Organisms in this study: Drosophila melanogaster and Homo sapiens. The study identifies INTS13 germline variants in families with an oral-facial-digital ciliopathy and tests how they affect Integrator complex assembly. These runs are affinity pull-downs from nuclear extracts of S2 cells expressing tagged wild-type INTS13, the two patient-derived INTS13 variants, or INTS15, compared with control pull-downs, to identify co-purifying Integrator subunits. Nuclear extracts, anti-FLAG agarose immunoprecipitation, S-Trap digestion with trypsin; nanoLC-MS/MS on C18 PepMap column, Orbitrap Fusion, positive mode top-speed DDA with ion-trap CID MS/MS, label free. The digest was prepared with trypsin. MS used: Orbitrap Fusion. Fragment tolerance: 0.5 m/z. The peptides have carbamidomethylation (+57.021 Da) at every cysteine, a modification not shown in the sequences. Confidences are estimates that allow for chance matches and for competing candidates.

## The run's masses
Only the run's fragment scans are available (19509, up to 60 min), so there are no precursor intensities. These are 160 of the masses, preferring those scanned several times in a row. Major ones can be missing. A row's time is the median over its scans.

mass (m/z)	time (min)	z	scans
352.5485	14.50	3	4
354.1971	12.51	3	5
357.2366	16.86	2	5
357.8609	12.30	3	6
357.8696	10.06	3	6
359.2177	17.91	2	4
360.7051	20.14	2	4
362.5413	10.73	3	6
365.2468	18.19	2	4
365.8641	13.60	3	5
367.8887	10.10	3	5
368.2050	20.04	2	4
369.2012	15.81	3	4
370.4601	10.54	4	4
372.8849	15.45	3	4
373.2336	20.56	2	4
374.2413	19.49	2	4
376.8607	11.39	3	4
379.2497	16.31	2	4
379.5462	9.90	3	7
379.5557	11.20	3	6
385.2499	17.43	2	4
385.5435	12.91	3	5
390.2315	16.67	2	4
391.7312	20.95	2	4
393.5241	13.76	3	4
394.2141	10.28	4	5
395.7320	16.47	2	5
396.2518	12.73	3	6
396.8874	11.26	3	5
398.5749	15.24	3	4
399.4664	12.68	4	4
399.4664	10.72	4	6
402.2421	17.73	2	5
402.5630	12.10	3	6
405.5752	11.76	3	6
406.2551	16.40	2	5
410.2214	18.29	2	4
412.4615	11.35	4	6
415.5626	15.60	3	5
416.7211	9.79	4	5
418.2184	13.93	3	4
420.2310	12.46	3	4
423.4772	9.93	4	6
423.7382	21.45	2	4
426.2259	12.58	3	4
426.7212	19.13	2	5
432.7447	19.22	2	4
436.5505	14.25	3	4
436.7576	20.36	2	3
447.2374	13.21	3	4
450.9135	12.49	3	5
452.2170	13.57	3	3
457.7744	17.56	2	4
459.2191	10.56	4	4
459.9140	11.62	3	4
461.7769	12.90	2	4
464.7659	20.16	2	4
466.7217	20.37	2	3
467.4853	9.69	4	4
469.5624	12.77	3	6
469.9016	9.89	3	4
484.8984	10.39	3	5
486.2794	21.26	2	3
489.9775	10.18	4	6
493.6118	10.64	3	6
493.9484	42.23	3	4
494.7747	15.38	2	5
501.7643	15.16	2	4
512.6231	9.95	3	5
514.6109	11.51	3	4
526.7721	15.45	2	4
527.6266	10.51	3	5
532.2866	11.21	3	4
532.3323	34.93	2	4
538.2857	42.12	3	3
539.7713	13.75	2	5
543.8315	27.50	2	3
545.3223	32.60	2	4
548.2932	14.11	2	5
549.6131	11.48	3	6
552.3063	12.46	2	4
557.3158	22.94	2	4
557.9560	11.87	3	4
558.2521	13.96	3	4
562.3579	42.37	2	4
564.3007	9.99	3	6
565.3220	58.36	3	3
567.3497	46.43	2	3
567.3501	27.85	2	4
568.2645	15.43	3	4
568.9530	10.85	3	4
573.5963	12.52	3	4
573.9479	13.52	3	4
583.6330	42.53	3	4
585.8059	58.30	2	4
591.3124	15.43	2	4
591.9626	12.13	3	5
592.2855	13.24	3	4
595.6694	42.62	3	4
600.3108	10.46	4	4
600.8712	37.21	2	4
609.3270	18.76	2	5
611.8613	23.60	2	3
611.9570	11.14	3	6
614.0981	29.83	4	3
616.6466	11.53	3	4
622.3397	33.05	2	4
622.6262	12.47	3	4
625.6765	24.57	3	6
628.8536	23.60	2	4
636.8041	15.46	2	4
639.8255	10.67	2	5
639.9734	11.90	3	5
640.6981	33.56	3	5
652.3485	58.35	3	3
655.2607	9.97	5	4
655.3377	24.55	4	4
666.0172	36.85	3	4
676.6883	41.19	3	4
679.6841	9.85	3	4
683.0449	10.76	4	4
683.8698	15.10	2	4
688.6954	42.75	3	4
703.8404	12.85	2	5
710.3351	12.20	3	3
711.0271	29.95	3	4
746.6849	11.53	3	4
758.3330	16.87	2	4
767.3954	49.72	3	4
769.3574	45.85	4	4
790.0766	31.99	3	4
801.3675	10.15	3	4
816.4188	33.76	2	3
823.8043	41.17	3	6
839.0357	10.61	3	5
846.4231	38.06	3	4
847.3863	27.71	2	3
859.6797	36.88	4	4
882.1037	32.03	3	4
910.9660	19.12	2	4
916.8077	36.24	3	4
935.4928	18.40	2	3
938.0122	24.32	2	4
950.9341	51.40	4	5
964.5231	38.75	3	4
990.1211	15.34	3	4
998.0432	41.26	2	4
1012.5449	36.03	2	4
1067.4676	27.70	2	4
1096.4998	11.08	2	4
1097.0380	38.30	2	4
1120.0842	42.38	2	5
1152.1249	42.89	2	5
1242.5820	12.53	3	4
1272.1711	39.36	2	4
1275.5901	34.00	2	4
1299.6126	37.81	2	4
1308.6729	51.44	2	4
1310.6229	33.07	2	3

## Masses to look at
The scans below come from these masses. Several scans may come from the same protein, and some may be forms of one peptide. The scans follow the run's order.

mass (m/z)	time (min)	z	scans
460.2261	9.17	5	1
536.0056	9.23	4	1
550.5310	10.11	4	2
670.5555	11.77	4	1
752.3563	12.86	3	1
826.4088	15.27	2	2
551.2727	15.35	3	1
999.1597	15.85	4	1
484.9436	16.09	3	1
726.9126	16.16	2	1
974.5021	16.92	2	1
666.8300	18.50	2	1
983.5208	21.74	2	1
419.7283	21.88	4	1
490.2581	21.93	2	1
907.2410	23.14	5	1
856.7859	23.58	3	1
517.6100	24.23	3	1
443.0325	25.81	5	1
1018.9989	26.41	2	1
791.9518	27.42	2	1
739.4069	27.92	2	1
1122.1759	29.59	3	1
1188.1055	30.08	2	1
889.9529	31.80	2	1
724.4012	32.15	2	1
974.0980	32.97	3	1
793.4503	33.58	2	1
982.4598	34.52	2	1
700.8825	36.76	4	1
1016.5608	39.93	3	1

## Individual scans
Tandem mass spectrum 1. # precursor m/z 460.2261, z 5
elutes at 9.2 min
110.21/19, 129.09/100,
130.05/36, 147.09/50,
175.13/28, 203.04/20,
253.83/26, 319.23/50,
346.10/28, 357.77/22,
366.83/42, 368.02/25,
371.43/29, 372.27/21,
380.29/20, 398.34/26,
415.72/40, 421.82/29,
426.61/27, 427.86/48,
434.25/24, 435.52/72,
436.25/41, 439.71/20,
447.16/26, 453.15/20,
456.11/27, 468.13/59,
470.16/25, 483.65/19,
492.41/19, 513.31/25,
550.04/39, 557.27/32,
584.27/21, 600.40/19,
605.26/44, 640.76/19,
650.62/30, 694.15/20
Best hit: RVPDHHQLDSDTTTHSHSVK (99%)
Fragment ions: immonium H (110.21), a1 or y1-H2O (129.09), y1 (147.09), y7^2 (398.34), y4-NH3 (453.15), b4 or b12^3 (468.13), y4 (470.16), b8^2 (492.41), b9^2 (550.04), y5 (557.27), b10-H2O^2 (584.27), y11^2 (600.40), b5 (605.26), b11^2 (650.62), y6 (694.15)

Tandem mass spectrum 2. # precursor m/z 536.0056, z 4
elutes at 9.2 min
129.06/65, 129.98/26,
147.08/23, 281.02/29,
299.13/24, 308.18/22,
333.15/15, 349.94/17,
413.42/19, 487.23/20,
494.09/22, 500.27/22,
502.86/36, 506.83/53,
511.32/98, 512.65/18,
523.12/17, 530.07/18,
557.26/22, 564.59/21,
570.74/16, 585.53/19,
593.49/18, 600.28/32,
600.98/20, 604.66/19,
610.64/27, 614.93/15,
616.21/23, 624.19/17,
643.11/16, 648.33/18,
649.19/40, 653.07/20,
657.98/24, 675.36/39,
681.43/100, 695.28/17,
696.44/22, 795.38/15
Compared with scan 1, the neutral mass is about 156.10 Da lighter. Recurring here: that scan's y1, y5 and y11^2.
Best hit: VPDHHQLDSDTTTHSHSVK (99%)
Fragment ions: y1-H2O (129.06), y1 (147.08), y3 (333.15), y5 (557.26), y11^2 (600.28), y17^3 (649.19), y12^2 (657.98), y18^3 (681.43), y7 (795.38)

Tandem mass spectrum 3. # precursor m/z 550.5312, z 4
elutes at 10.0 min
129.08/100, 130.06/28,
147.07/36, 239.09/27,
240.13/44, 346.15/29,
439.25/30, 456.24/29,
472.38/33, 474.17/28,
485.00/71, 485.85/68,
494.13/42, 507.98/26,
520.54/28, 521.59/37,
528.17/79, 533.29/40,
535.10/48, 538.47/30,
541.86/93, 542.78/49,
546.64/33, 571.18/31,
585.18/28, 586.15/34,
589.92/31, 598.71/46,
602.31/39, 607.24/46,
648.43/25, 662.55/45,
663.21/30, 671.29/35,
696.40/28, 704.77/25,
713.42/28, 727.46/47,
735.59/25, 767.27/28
Best hit: QQHQAEQHLLQQQQQAQK (99%)
Fragment ions: y1-H2O or b2^2 (129.08), y1 (147.07), b2-H2O (239.09), y3 (346.15), y4-H2O (456.24), y4 (474.17), y5-NH3 (585.18), y5 (602.31), b10^2 or y10^2 (607.24), y16^3 (648.43), b11^2 (671.29), y6-NH3 (713.42), b12^2 (735.59)

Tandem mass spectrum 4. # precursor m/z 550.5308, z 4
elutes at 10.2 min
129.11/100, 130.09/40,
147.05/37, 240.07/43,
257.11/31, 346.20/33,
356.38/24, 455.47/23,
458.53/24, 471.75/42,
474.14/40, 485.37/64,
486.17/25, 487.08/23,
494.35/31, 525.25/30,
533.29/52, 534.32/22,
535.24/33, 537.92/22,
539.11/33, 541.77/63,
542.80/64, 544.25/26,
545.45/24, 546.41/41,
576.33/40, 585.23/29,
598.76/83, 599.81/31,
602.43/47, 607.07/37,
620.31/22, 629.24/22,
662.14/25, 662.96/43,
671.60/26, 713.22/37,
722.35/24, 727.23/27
Same precursor as scan 3 and at about the same time. Recurring here: scan 3's b11^2, y1, y3, y4 and y5.
Best hit: QQHQAEQHLLQQQQQAQK (99%)
Fragment ions: y1-H2O or b2^2 (129.11), y1 (147.05), b2 (257.11), y3 (346.20), y4 (474.14), parent-H2O^4 (546.41), y5-NH3 (585.23), y5 (602.43), y10^2 (607.07), b11^2 (671.60), b6 (722.35)

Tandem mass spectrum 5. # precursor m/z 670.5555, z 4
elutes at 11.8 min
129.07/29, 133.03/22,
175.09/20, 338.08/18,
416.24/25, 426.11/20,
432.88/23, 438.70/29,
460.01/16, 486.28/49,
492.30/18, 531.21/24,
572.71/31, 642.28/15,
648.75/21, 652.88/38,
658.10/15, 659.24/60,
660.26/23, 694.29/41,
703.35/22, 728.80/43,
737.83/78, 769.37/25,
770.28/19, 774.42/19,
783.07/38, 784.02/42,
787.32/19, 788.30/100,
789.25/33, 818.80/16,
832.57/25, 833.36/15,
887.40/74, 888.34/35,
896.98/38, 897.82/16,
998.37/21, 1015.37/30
Best hit: TVHHDTHQSTCTCVQVEQDQLR (99%)
Fragment ions: y1 (175.09), b3 (338.08), y3 (416.24), y4 (531.21), b10^2 (572.71), y5-NH3 (642.28), b11^2 (652.88), y5 (659.24), y5 13C (660.26), b12-H2O^2 (694.29), b12^2 (703.35), b13-H2O^2 (774.42), b13^2 (783.07), y6 (788.30), y6 13C (789.25), y13^2 (818.80), y7 (887.40), y7 13C (888.34), b15^2 (896.98), y8-NH3 (998.37), y8 or a9 (1015.37)

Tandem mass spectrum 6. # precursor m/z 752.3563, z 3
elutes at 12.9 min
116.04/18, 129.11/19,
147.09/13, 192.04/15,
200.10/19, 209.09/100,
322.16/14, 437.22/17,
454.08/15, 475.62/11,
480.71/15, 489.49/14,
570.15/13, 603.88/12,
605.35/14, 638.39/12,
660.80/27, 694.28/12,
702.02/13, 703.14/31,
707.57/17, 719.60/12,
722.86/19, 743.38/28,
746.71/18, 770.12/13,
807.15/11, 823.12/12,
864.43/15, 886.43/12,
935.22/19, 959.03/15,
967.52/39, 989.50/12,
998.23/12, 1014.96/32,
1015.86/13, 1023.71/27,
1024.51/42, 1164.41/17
Best hit: AHLDESSTHLDNAGNTSGSTIK (99%)
Fragment ions: y1-H2O (129.11), y1 (147.09), b2 (209.09), b3 (322.16), b4 (437.22), b11^2 (603.88), b12^2 (660.80), parent-H2O^3 (746.71), y9 (864.43), y19^2 (967.52), b20-H2O^2 (989.50), b20^2 (998.23), y20-H2O^2 (1014.96), y12 (1164.41)

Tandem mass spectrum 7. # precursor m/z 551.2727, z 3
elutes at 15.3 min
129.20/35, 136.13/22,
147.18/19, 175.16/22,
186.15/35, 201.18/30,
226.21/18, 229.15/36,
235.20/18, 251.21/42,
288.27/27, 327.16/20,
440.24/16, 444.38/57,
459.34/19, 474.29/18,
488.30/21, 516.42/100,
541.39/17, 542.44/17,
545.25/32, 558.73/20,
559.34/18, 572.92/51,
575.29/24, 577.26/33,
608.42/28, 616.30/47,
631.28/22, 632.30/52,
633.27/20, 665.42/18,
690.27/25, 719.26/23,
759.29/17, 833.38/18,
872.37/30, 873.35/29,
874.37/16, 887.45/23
Best hit: LHPNDIENSGSAELR (99%)
Fragment ions: y1 (175.16), b2 (251.21), y2 (288.27), y4 (488.30), parent-H2O^3 (545.25), b5-H2O (559.34), y5 (575.29), b5 (577.26), y6 (632.30), y6 13C (633.27), b6 (690.27), y7 (719.26), y8 (833.38)

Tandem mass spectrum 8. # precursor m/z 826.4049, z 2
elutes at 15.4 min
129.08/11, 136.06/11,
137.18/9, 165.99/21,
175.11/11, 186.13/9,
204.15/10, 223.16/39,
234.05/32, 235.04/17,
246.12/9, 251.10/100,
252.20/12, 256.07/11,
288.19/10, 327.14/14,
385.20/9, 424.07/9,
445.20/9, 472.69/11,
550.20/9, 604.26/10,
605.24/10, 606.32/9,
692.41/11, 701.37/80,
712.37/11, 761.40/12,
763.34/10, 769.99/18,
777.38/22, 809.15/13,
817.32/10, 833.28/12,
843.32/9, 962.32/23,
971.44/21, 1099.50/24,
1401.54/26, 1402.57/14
Same neutral mass as scan 7, at another charge and at about the same time. Shared peaks include that scan's b2, y1, y2 and y8.
Best hit: LHPNDIENSGSAELR (90%)
Fragment ions: y1 (175.11), a2 (223.16), b2-NH3 (234.05), b2 (251.10), y2 (288.19), b4-NH3 (445.20), y9-H2O^2 (472.69), y13-H2O^2 (692.41), y13^2 (701.37), y14^2 (769.99), parent-H2O^2 (817.32), y8 (833.28), y9 (962.32), y13 (1401.54), y13 13C (1402.57)

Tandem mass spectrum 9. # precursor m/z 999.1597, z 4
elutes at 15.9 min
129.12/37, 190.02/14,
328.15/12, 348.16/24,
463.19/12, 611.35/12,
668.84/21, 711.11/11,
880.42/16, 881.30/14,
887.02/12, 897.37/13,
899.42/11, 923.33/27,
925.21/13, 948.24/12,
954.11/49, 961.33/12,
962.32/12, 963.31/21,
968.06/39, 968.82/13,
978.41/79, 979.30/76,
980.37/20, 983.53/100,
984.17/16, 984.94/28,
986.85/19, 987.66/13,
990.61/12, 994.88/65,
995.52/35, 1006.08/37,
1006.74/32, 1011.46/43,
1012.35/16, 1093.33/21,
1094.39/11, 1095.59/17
Best hit: not identified

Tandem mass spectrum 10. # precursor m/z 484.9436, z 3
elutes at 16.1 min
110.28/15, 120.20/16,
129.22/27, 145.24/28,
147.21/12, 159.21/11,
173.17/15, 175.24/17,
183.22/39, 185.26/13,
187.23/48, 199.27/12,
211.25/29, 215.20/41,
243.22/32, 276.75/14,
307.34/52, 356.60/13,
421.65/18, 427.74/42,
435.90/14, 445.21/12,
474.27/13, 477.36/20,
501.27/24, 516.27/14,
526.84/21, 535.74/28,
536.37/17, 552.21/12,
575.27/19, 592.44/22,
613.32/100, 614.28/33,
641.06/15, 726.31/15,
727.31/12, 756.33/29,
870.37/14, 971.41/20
Best hit: TAPLVTGTHTSLVR (99%)
Fragment ions: immonium H (110.28), a2 (145.24), b2 (173.17), y1 (175.24), y12^3 (427.74), y8^2 (435.90), y4 (474.27), y9-H2O^2 (477.36), y10-H2O^2 (526.84), y10^2 (535.74), y5 (575.27), y11^2 (592.44), y12^2 (641.06), y8 (870.37), y9 (971.41)

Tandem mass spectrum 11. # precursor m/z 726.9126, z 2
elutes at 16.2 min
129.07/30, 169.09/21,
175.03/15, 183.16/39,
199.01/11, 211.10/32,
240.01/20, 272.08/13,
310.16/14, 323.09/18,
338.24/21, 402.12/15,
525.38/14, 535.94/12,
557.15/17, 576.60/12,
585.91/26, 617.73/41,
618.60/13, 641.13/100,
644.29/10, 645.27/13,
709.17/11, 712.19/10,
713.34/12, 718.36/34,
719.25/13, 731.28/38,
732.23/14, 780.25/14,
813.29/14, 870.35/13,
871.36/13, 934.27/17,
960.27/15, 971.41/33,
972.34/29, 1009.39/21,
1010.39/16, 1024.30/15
The same neutral mass as scan 10, at another charge and at about the same time. Recurring here: scan 10's y1, y8, y9, y10^2 and y12^2.
Best hit: TAPLVTGTHTSLVR (99%)
Fragment ions: y1 (175.03), y10^2 (535.94), y5-H2O (557.15), y12^2 (641.13), y6 (712.19), a8 (713.34), y7 (813.29), y8 (870.35), y9 (971.41)

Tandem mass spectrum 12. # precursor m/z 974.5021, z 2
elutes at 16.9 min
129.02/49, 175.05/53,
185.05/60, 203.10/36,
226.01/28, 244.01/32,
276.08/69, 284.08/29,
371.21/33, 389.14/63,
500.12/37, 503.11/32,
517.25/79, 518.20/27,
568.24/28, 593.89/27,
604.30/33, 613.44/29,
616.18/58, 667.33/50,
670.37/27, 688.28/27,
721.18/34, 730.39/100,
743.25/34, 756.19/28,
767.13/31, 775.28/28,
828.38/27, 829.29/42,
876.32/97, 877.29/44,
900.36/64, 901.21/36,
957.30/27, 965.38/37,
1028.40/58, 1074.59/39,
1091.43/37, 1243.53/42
Best hit: TTVSNTTSQQAVNVQIEK (99%)
Fragment ions: y1-H2O (129.02), a2 (175.05), b2-H2O (185.05), b2 (203.10), y2 (276.08), b3-H2O (284.08), b4-H2O or y3-H2O (371.21), y3 or b4 (389.14), b5 (503.11), y4 (517.25), y4 13C (518.20), b6 (604.30), y11-H2O^2 (613.44), y5 (616.18), b7-NH3 (688.28), y6 (730.39), b8-NH3 (775.28), y7 (829.29), y8 (900.36), y8 13C (901.21), parent-H2O^2 (965.38), y9 (1028.40), y11 (1243.53)

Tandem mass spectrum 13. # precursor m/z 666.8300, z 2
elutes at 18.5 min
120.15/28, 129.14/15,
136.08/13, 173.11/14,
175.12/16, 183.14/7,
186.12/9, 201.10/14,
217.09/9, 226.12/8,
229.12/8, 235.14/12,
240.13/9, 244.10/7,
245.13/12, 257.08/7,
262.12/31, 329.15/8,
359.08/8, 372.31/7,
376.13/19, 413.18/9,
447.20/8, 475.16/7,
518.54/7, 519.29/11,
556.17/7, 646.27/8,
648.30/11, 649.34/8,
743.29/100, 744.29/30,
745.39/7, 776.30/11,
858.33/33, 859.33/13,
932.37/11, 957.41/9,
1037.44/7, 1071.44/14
Best hit: FNNVDPGTVVDR (99%)
Fragment ions: y1 (175.12), b2-H2O (244.10), b2-NH3 (245.13), b2 (262.12), b3-NH3 (359.08), b3 (376.13), a4 (447.20), b4 (475.16), y6 (646.27), y7 (743.29), y8 (858.33), y8 13C (859.33), y9 (957.41), y10 (1071.44)

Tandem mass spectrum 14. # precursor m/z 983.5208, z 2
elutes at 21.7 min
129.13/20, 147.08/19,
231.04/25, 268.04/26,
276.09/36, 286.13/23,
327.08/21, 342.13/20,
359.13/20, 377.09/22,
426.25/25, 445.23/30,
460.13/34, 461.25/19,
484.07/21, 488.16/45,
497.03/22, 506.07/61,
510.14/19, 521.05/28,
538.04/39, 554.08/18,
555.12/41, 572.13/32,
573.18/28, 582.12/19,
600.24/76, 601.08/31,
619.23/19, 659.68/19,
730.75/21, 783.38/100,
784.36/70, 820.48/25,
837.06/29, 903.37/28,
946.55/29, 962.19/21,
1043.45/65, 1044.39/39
Best hit: NTGNNAPVQTSVPIIGANAK (90%)
Fragment ions: y1-H2O (129.13), y1 (147.08), a4 (359.13), y5 (460.13), b5-NH3 (484.07), b6-H2O (554.08), b6-NH3 or y6-H2O (555.12), b6 (572.13), y12^2 (600.24), y8 (783.38)

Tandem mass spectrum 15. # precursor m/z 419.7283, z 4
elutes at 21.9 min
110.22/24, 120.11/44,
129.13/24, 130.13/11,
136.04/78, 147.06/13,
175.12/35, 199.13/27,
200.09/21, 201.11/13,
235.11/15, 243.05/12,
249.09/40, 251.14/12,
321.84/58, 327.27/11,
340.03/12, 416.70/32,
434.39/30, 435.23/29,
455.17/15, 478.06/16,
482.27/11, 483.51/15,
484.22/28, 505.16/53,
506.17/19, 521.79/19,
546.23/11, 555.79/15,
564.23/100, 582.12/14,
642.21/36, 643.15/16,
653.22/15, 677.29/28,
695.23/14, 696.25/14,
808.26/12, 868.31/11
Best hit: LLSDHLELLHAQMR (99%)
Fragment ions: immonium H (110.22), y1 (175.12), a2 (199.13), y5^2 (321.84), y10^3 (416.70), y3 (434.39), y11^3 (455.17), y12^3 (484.22), y4 (505.16), y4 13C (506.17), y13^3 (521.79), y9^2 (555.79), y5 (642.21), y5 13C (643.15), b7 (808.26), y7 (868.31)

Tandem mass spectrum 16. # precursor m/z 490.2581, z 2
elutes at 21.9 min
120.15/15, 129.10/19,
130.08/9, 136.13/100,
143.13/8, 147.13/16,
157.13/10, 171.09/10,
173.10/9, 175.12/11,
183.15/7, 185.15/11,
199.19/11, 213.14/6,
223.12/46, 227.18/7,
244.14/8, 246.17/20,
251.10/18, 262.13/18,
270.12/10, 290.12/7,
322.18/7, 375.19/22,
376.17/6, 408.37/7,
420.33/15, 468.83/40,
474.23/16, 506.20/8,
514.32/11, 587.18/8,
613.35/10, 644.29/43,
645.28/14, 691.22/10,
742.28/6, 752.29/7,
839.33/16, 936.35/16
Best hit: DGYGLVLDK (99%)
Fragment ions: y1-H2O (129.10), immonium Y (136.13), y1 (147.13), b2 (173.10), y2-H2O (244.14), y2 (262.13), y3 (375.19), y3 13C (376.17), y4 (474.23), b5 (506.20), b6-H2O (587.18), y6 (644.29), y6 13C (645.28)

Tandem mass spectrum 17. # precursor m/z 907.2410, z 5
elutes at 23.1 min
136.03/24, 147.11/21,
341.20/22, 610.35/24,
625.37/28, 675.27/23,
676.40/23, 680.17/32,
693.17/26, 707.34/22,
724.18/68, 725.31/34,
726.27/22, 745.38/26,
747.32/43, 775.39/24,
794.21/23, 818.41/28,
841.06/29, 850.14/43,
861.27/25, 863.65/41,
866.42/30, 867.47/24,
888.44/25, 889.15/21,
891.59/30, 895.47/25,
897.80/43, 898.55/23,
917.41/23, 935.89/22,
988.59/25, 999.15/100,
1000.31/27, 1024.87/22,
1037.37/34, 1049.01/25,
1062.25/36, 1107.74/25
Best hit: unassigned

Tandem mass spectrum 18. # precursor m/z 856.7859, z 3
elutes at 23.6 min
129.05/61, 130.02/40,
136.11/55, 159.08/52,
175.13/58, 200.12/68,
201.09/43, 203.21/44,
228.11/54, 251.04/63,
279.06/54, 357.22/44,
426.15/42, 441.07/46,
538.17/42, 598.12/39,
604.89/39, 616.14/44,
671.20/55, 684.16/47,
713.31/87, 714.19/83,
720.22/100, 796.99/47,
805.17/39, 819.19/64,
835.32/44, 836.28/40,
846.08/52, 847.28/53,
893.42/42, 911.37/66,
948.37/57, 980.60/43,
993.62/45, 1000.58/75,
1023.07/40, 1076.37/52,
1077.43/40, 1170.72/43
Best hit: NINNLTLNLQSVESQTQSPKPSR (50%); or none of these (50%)
Fragment ions: y1 (175.13), a2 (200.12), b2 (228.11), y6 (671.20), b15^2 (835.32), y16^2 (893.42), y18^2 (1000.58)

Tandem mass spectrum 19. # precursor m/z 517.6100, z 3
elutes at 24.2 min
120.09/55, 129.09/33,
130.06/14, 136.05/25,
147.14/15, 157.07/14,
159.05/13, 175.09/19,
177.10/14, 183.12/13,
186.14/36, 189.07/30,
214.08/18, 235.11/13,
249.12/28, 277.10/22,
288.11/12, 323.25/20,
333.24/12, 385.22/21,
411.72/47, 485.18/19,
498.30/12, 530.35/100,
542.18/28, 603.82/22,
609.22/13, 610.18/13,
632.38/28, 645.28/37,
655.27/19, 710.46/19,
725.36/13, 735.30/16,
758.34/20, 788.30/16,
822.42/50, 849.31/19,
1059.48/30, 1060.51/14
Best hit: MGVGFPLGHLGPPGSK (99%)
Fragment ions: immonium F (120.09), y1-H2O (129.09), y1 (147.14), b2 (189.07), b3 (288.11), y5 (485.18), y11^2 (530.35), y6 (542.18), y12^2 (603.82), y13^2 (632.38), y7 (655.27), y15^2 (710.46), y9 (849.31), y11 (1059.48), y11 13C (1060.51)

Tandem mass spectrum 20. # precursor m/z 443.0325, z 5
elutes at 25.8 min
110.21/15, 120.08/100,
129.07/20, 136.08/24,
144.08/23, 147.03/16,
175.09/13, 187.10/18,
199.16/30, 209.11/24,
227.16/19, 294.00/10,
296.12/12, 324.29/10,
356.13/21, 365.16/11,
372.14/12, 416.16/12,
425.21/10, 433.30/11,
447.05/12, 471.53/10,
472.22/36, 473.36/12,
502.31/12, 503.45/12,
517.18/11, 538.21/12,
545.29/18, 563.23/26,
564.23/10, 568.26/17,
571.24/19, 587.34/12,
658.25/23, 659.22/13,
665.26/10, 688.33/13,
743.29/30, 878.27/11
Best hit: no confident match

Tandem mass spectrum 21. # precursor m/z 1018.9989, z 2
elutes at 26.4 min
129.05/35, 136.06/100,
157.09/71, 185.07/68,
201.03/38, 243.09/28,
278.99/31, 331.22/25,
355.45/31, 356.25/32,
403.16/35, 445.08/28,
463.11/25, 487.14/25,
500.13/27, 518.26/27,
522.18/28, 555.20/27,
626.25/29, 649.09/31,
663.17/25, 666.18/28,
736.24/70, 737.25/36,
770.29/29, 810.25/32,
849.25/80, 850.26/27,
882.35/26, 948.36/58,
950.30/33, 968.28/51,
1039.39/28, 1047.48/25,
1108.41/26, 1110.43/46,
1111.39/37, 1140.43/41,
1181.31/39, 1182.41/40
Best hit: ELLAMQAVAAAASGSGSSGSSGK (90%)
Fragment ions: y1-H2O (129.05), b2 (243.09), b3 (356.25), y6 (522.18), y8 (666.18), y10 (810.25), y12 (968.28), y13 (1039.39), y14 (1110.43), y14 13C (1111.39), b12 (1140.43), y15 (1181.31)

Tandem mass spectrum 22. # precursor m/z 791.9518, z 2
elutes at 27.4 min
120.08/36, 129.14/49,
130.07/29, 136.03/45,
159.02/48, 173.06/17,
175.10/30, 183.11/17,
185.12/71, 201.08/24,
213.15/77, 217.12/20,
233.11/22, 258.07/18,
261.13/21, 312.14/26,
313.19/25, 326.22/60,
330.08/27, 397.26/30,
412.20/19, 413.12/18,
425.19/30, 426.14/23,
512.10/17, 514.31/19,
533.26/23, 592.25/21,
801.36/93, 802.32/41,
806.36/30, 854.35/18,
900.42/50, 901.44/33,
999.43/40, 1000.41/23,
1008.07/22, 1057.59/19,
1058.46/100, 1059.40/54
Best hit: LVIAQPNNSISWLK (90%)
Fragment ions: y1-H2O (129.14), immonium W (159.02), a2 (185.12), b2 (213.15), b3 (326.22), b4 (397.26), y4 (533.26), y9 (1058.46), y9 13C (1059.40)

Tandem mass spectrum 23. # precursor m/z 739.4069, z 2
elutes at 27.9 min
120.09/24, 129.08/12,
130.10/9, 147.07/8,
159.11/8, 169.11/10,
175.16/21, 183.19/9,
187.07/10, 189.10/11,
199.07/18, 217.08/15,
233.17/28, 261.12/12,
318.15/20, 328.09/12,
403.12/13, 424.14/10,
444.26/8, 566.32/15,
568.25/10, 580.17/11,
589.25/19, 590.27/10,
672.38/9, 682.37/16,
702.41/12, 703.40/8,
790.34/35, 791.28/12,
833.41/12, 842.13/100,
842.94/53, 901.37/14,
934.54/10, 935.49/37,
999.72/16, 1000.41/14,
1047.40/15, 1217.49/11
Best hit: FLGLEQPLGVNYK (99%)
Fragment ions: y1-H2O (129.08), y1 (147.07), a2 (233.17), b2 (261.12), b3 (318.15), a4 (403.12), y3 (424.14), y5 (580.17), y7 (790.34), y7 13C (791.28), y8-NH3 (901.37), y9 (1047.40), y11 (1217.49)

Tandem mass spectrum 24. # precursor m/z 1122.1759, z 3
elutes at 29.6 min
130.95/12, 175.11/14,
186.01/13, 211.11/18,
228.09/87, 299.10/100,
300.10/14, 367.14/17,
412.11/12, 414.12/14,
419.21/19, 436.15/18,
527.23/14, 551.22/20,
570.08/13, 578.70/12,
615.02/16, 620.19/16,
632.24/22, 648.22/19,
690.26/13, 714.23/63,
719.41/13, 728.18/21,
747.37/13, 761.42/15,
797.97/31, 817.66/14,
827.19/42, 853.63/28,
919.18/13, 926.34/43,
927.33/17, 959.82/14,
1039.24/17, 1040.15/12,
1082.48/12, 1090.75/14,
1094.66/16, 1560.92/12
Best hit: unassigned

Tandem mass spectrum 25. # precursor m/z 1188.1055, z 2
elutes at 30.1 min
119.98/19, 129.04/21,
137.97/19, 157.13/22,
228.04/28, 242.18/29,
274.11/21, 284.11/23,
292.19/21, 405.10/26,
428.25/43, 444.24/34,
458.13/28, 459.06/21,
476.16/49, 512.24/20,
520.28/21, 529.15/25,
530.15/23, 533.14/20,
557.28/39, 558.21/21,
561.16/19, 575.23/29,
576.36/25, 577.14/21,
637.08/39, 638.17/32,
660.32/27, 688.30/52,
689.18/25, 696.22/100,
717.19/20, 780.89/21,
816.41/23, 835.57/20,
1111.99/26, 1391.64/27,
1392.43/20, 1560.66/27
Best hit: AIVGSFLQPAPPPYANDGEYIR (90%)
Fragment ions: immonium F (119.98), a2 or y1-H2O (157.13), b3 (284.11), b5 (428.25), b6-H2O (557.28), b6 (575.23), y5 (637.08), a7 (660.32), b7 (688.30), b7 13C (689.18), y12^2 (696.22), b8 (816.41), y15-H2O^2 (835.57), y12 (1391.64)

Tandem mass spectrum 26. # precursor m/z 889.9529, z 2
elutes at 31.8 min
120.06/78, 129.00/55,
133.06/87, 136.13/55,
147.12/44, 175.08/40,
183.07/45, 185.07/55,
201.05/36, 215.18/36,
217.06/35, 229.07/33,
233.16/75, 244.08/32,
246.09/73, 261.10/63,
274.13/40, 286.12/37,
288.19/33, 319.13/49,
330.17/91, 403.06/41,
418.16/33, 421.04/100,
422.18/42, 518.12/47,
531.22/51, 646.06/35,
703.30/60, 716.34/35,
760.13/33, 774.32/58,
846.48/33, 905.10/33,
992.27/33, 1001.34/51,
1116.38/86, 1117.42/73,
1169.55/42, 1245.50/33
Best hit: LFCLEDINAGDLVTAK (99%)
Fragment ions: immonium F (120.06), y1-H2O (129.00), y1 (147.12), a2 (233.16), b2 (261.10), y3 (319.13), b3-H2O (403.06), y4 (418.16), b3 (421.04), y5 (531.22), y7 (703.30), b6-H2O or y14^2 (760.13), y8 (774.32), y10 (1001.34), y11 (1116.38), y11 13C (1117.42), y12 (1245.50)

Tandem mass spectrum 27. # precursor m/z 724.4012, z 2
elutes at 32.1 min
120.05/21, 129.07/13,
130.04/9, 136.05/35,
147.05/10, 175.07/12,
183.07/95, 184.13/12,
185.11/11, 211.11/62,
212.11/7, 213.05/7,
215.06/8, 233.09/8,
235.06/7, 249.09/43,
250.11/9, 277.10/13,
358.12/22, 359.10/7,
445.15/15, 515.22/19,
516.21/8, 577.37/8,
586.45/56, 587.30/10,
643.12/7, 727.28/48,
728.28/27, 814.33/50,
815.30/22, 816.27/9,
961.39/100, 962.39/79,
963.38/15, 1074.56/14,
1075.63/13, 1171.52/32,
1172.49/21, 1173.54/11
Best hit: YLPIFSPDLNLR (99%)
Fragment ions: immonium F (120.05), y1 (175.07), a2 (249.09), b2 (277.10), y4 (515.22), y4 13C (516.21), y10-H2O^2 (577.37), y10^2 (586.45), y11^2 (643.12), y6 (727.28), y6 13C (728.28), y7 (814.33), y7 13C (815.30), y8 (961.39), y8 13C (962.39), y9 (1074.56), y10 (1171.52), y10 13C (1172.49)

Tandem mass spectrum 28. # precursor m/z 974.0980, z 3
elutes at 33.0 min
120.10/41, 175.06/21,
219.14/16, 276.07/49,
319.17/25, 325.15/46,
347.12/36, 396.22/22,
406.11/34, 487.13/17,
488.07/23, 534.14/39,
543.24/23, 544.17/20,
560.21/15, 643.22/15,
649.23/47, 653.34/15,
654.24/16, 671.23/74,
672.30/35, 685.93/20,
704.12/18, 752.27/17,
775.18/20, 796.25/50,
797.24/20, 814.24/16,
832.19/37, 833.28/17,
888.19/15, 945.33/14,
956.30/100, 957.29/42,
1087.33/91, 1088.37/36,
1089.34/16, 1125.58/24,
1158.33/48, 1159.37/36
Best hit: FQAPVQPGSMDSEAGIFAMCFDQSGSR (99%)
Fragment ions: immonium F (120.10), y1 (175.06), b2 (276.07), y3 (319.17), y6^2 (325.15), b3 (347.12), y4 (406.11), y5 (534.14), b5 (543.24), a6 (643.22), y6 (649.23), y11^2 or b6-H2O (653.34), b6-NH3 (654.24), b6 (671.23), b6 13C (672.30), b15^2 (752.27), y7 (796.25), y7 13C (797.24), y8 (956.30), y8 13C (957.29), y9 (1087.33), y9 13C (1088.37), y21^2 (1125.58), y10 (1158.33), y10 13C (1159.37)

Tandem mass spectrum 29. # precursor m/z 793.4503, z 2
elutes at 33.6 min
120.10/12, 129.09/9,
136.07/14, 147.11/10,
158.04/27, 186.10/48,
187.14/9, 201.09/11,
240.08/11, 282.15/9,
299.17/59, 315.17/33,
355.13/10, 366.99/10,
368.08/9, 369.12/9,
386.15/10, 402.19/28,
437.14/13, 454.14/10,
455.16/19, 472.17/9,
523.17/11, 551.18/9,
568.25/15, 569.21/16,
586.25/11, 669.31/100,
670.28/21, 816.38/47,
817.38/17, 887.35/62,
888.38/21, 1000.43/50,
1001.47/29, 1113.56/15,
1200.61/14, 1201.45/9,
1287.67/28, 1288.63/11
Best hit: NAISSLLAFPGLSPAK (99%)
Fragment ions: immonium F (120.10), y1-H2O (129.09), y1 (147.11), a2 (158.04), b2 (186.10), y2-NH3 (201.09), b3-NH3 (282.15), b3 (299.17), y3 (315.17), b4-NH3 (369.12), b4 (386.15), y4 (402.19), b5-H2O (455.16), b6-H2O (568.25), b6-NH3 (569.21), b6 (586.25), y7 (669.31), y7 13C (670.28), y8 (816.38), y8 13C (817.38), y9 (887.35), y9 13C (888.38), y10 (1000.43), y10 13C (1001.47), y11 (1113.56), y12 (1200.61), y12 13C (1201.45), y13 (1287.67), y13 13C (1288.63)

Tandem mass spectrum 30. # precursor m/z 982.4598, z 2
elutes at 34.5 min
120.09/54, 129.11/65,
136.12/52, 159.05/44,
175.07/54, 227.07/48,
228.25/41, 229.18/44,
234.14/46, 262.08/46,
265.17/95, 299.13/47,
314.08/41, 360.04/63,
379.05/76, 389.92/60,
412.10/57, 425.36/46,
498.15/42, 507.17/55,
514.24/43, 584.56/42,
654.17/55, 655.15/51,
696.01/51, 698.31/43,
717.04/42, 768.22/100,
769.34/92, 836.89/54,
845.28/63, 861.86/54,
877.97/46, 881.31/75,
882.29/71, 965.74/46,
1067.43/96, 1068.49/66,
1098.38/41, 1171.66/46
Best hit: TYNFQNEWINFFNAR (99%)
Fragment ions: immonium F (120.09), immonium Y (136.12), immonium W (159.05), y1 (175.07), y3 (360.04), b3 (379.05), a4 (498.15), y4 (507.17), b5 or y5 (654.17), b6 or y6 (768.22), y7 (881.31), y8 (1067.43), y8 13C (1068.49)

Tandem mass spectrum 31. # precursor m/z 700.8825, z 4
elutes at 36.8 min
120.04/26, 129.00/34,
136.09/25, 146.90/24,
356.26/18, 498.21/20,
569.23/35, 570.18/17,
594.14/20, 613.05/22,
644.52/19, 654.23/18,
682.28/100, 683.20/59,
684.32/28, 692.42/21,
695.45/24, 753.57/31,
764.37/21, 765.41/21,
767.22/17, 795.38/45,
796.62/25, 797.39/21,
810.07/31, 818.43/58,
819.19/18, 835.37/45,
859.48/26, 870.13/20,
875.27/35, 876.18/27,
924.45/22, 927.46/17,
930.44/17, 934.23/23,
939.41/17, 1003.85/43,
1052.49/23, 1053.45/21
Best hit: RVELALIEQLESLEDKVASASMQLK (99%)
Fragment ions: a1 or y1-H2O (129.00), y1 (146.90), b4 (498.21), b5 (569.23), b5 13C (570.18), y12^2 or a6 (654.23), b6 (682.28), y14^2 (753.57), y7 (764.37), b7 (795.38), y15^2 (818.43), y8 (835.37), b15^2 (870.13), y16^2 (875.27), b8 (924.45), b16^2 or y9 (934.23), y17^2 (939.41), y18^2 (1003.85), b9 (1052.49)

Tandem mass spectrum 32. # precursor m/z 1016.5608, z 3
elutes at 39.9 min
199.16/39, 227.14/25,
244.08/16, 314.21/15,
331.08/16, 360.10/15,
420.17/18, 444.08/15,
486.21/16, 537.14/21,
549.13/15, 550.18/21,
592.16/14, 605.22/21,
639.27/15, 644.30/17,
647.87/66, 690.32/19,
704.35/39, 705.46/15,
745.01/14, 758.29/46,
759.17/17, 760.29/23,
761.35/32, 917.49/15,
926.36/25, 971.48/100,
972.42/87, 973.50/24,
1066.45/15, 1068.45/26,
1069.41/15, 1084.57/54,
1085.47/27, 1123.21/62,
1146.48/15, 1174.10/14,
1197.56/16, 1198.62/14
Best hit: LLSSDKNPPINDLIQSDILPILVECLK (90%)
Fragment ions: a2 (199.16), b2 (227.14), b3 (314.21), y3 (420.17), y8^2 (486.21), y4 (549.13), b6 (644.30), b12^2 (647.87), b13^2 (704.35), b7 (758.29), b7 13C (759.17), y6 (761.35), y8 (971.48), y9 (1084.57), y9 13C (1085.47), y10 (1197.56), y10 13C (1198.62)

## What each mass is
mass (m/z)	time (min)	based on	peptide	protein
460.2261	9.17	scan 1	RVPDHHQLDSDTTTHSHSVK	tou
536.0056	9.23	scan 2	VPDHHQLDSDTTTHSHSVK	tou
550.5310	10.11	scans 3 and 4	QQHQAEQHLLQQQQQAQK	tou
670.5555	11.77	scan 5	TVHHDTHQSTCTCVQVEQDQLR	Rrp5
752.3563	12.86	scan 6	AHLDESSTHLDNAGNTSGSTIK	LD43150p (Q9VQZ8)
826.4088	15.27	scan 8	LHPNDIENSGSAELR	Rrp5
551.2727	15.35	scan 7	LHPNDIENSGSAELR	Rrp5
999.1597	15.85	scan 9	unknown	-
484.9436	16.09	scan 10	TAPLVTGTHTSLVR	Tango4
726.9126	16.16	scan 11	TAPLVTGTHTSLVR	Tango4
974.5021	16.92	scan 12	TTVSNTTSQQAVNVQIEK	LD36051p (Q9VBX4)
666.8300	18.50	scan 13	FNNVDPGTVVDR	AGO2
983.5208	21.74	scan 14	NTGNNAPVQTSVPIIGANAK	LD36051p (Q9VBX4)
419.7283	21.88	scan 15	LLSDHLELLHAQMR	Rrp5
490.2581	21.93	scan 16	DGYGLVLDK	Tango4
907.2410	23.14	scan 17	unknown	-
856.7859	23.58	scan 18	NINNLTLNLQSVESQTQSPKPSR (only a guess)	anon-15Db, if the peptide is right
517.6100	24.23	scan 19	MGVGFPLGHLGPPGSK	LD43150p (Q9VQZ8)
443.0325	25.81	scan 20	unknown	-
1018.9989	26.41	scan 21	ELLAMQAVAAAASGSGSSGSSGK	tou
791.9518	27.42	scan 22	LVIAQPNNSISWLK	Rrp5
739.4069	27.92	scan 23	FLGLEQPLGVNYK	tou
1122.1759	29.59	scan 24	unknown	-
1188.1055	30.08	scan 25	AIVGSFLQPAPPPYANDGEYIR	tou
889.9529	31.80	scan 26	LFCLEDINAGDLVTAK	Rrp5
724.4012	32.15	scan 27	YLPIFSPDLNLR	anon-15Db
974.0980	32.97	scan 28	FQAPVQPGSMDSEAGIFAMCFDQSGSR	Tango4
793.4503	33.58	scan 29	NAISSLLAFPGLSPAK	tou
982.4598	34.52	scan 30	TYNFQNEWINFFNAR	LD36051p (Q9VBX4)
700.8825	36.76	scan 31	RVELALIEQLESLEDKVASASMQLK	tou
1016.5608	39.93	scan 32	LLSSDKNPPINDLIQSDILPILVECLK	Kap-alpha3

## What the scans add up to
- Scans 1, 2, 3, 4, 21, 23, 25, 29 and 31: 8 peptides of Toutatis, isoform E (tou, A8DYA3, Drosophila melanogaster). These scans cover residues 320-342, 552-569, 576-591, 1020-1041, 1375-1394, 2223-2235 and 2262-2286 of its 3131 residues.
- Scans 5, 7, 8, 15, 22 and 26: 5 peptides of rRNA biogenesis protein RRP5 (Rrp5, Q9VC94, Drosophila melanogaster). These scans cover residues 225-246, 438-453, 646-659, 934-948 and 1173-1186 of its 1430 residues.
- Scans 6 and 19: 2 peptides of LD43150p (Dmel\CG15439, Q9VQZ8, Drosophila melanogaster). These scans cover residues 541-556 and 814-835 of its 1008 residues.
- Scans 10, 11, 16 and 28: 3 peptides of Pleiotropic regulator 1 (Tango4, Q9VYQ9, Drosophila melanogaster). These scans cover residues 51-59, 110-123 and 418-444 of its 482 residues.
- Scans 12, 14 and 30: 3 peptides of LD36051p (CG10057, Q9VBX4, Drosophila melanogaster). These scans cover residues 216-235, 286-303 and 765-779 of its 1150 residues.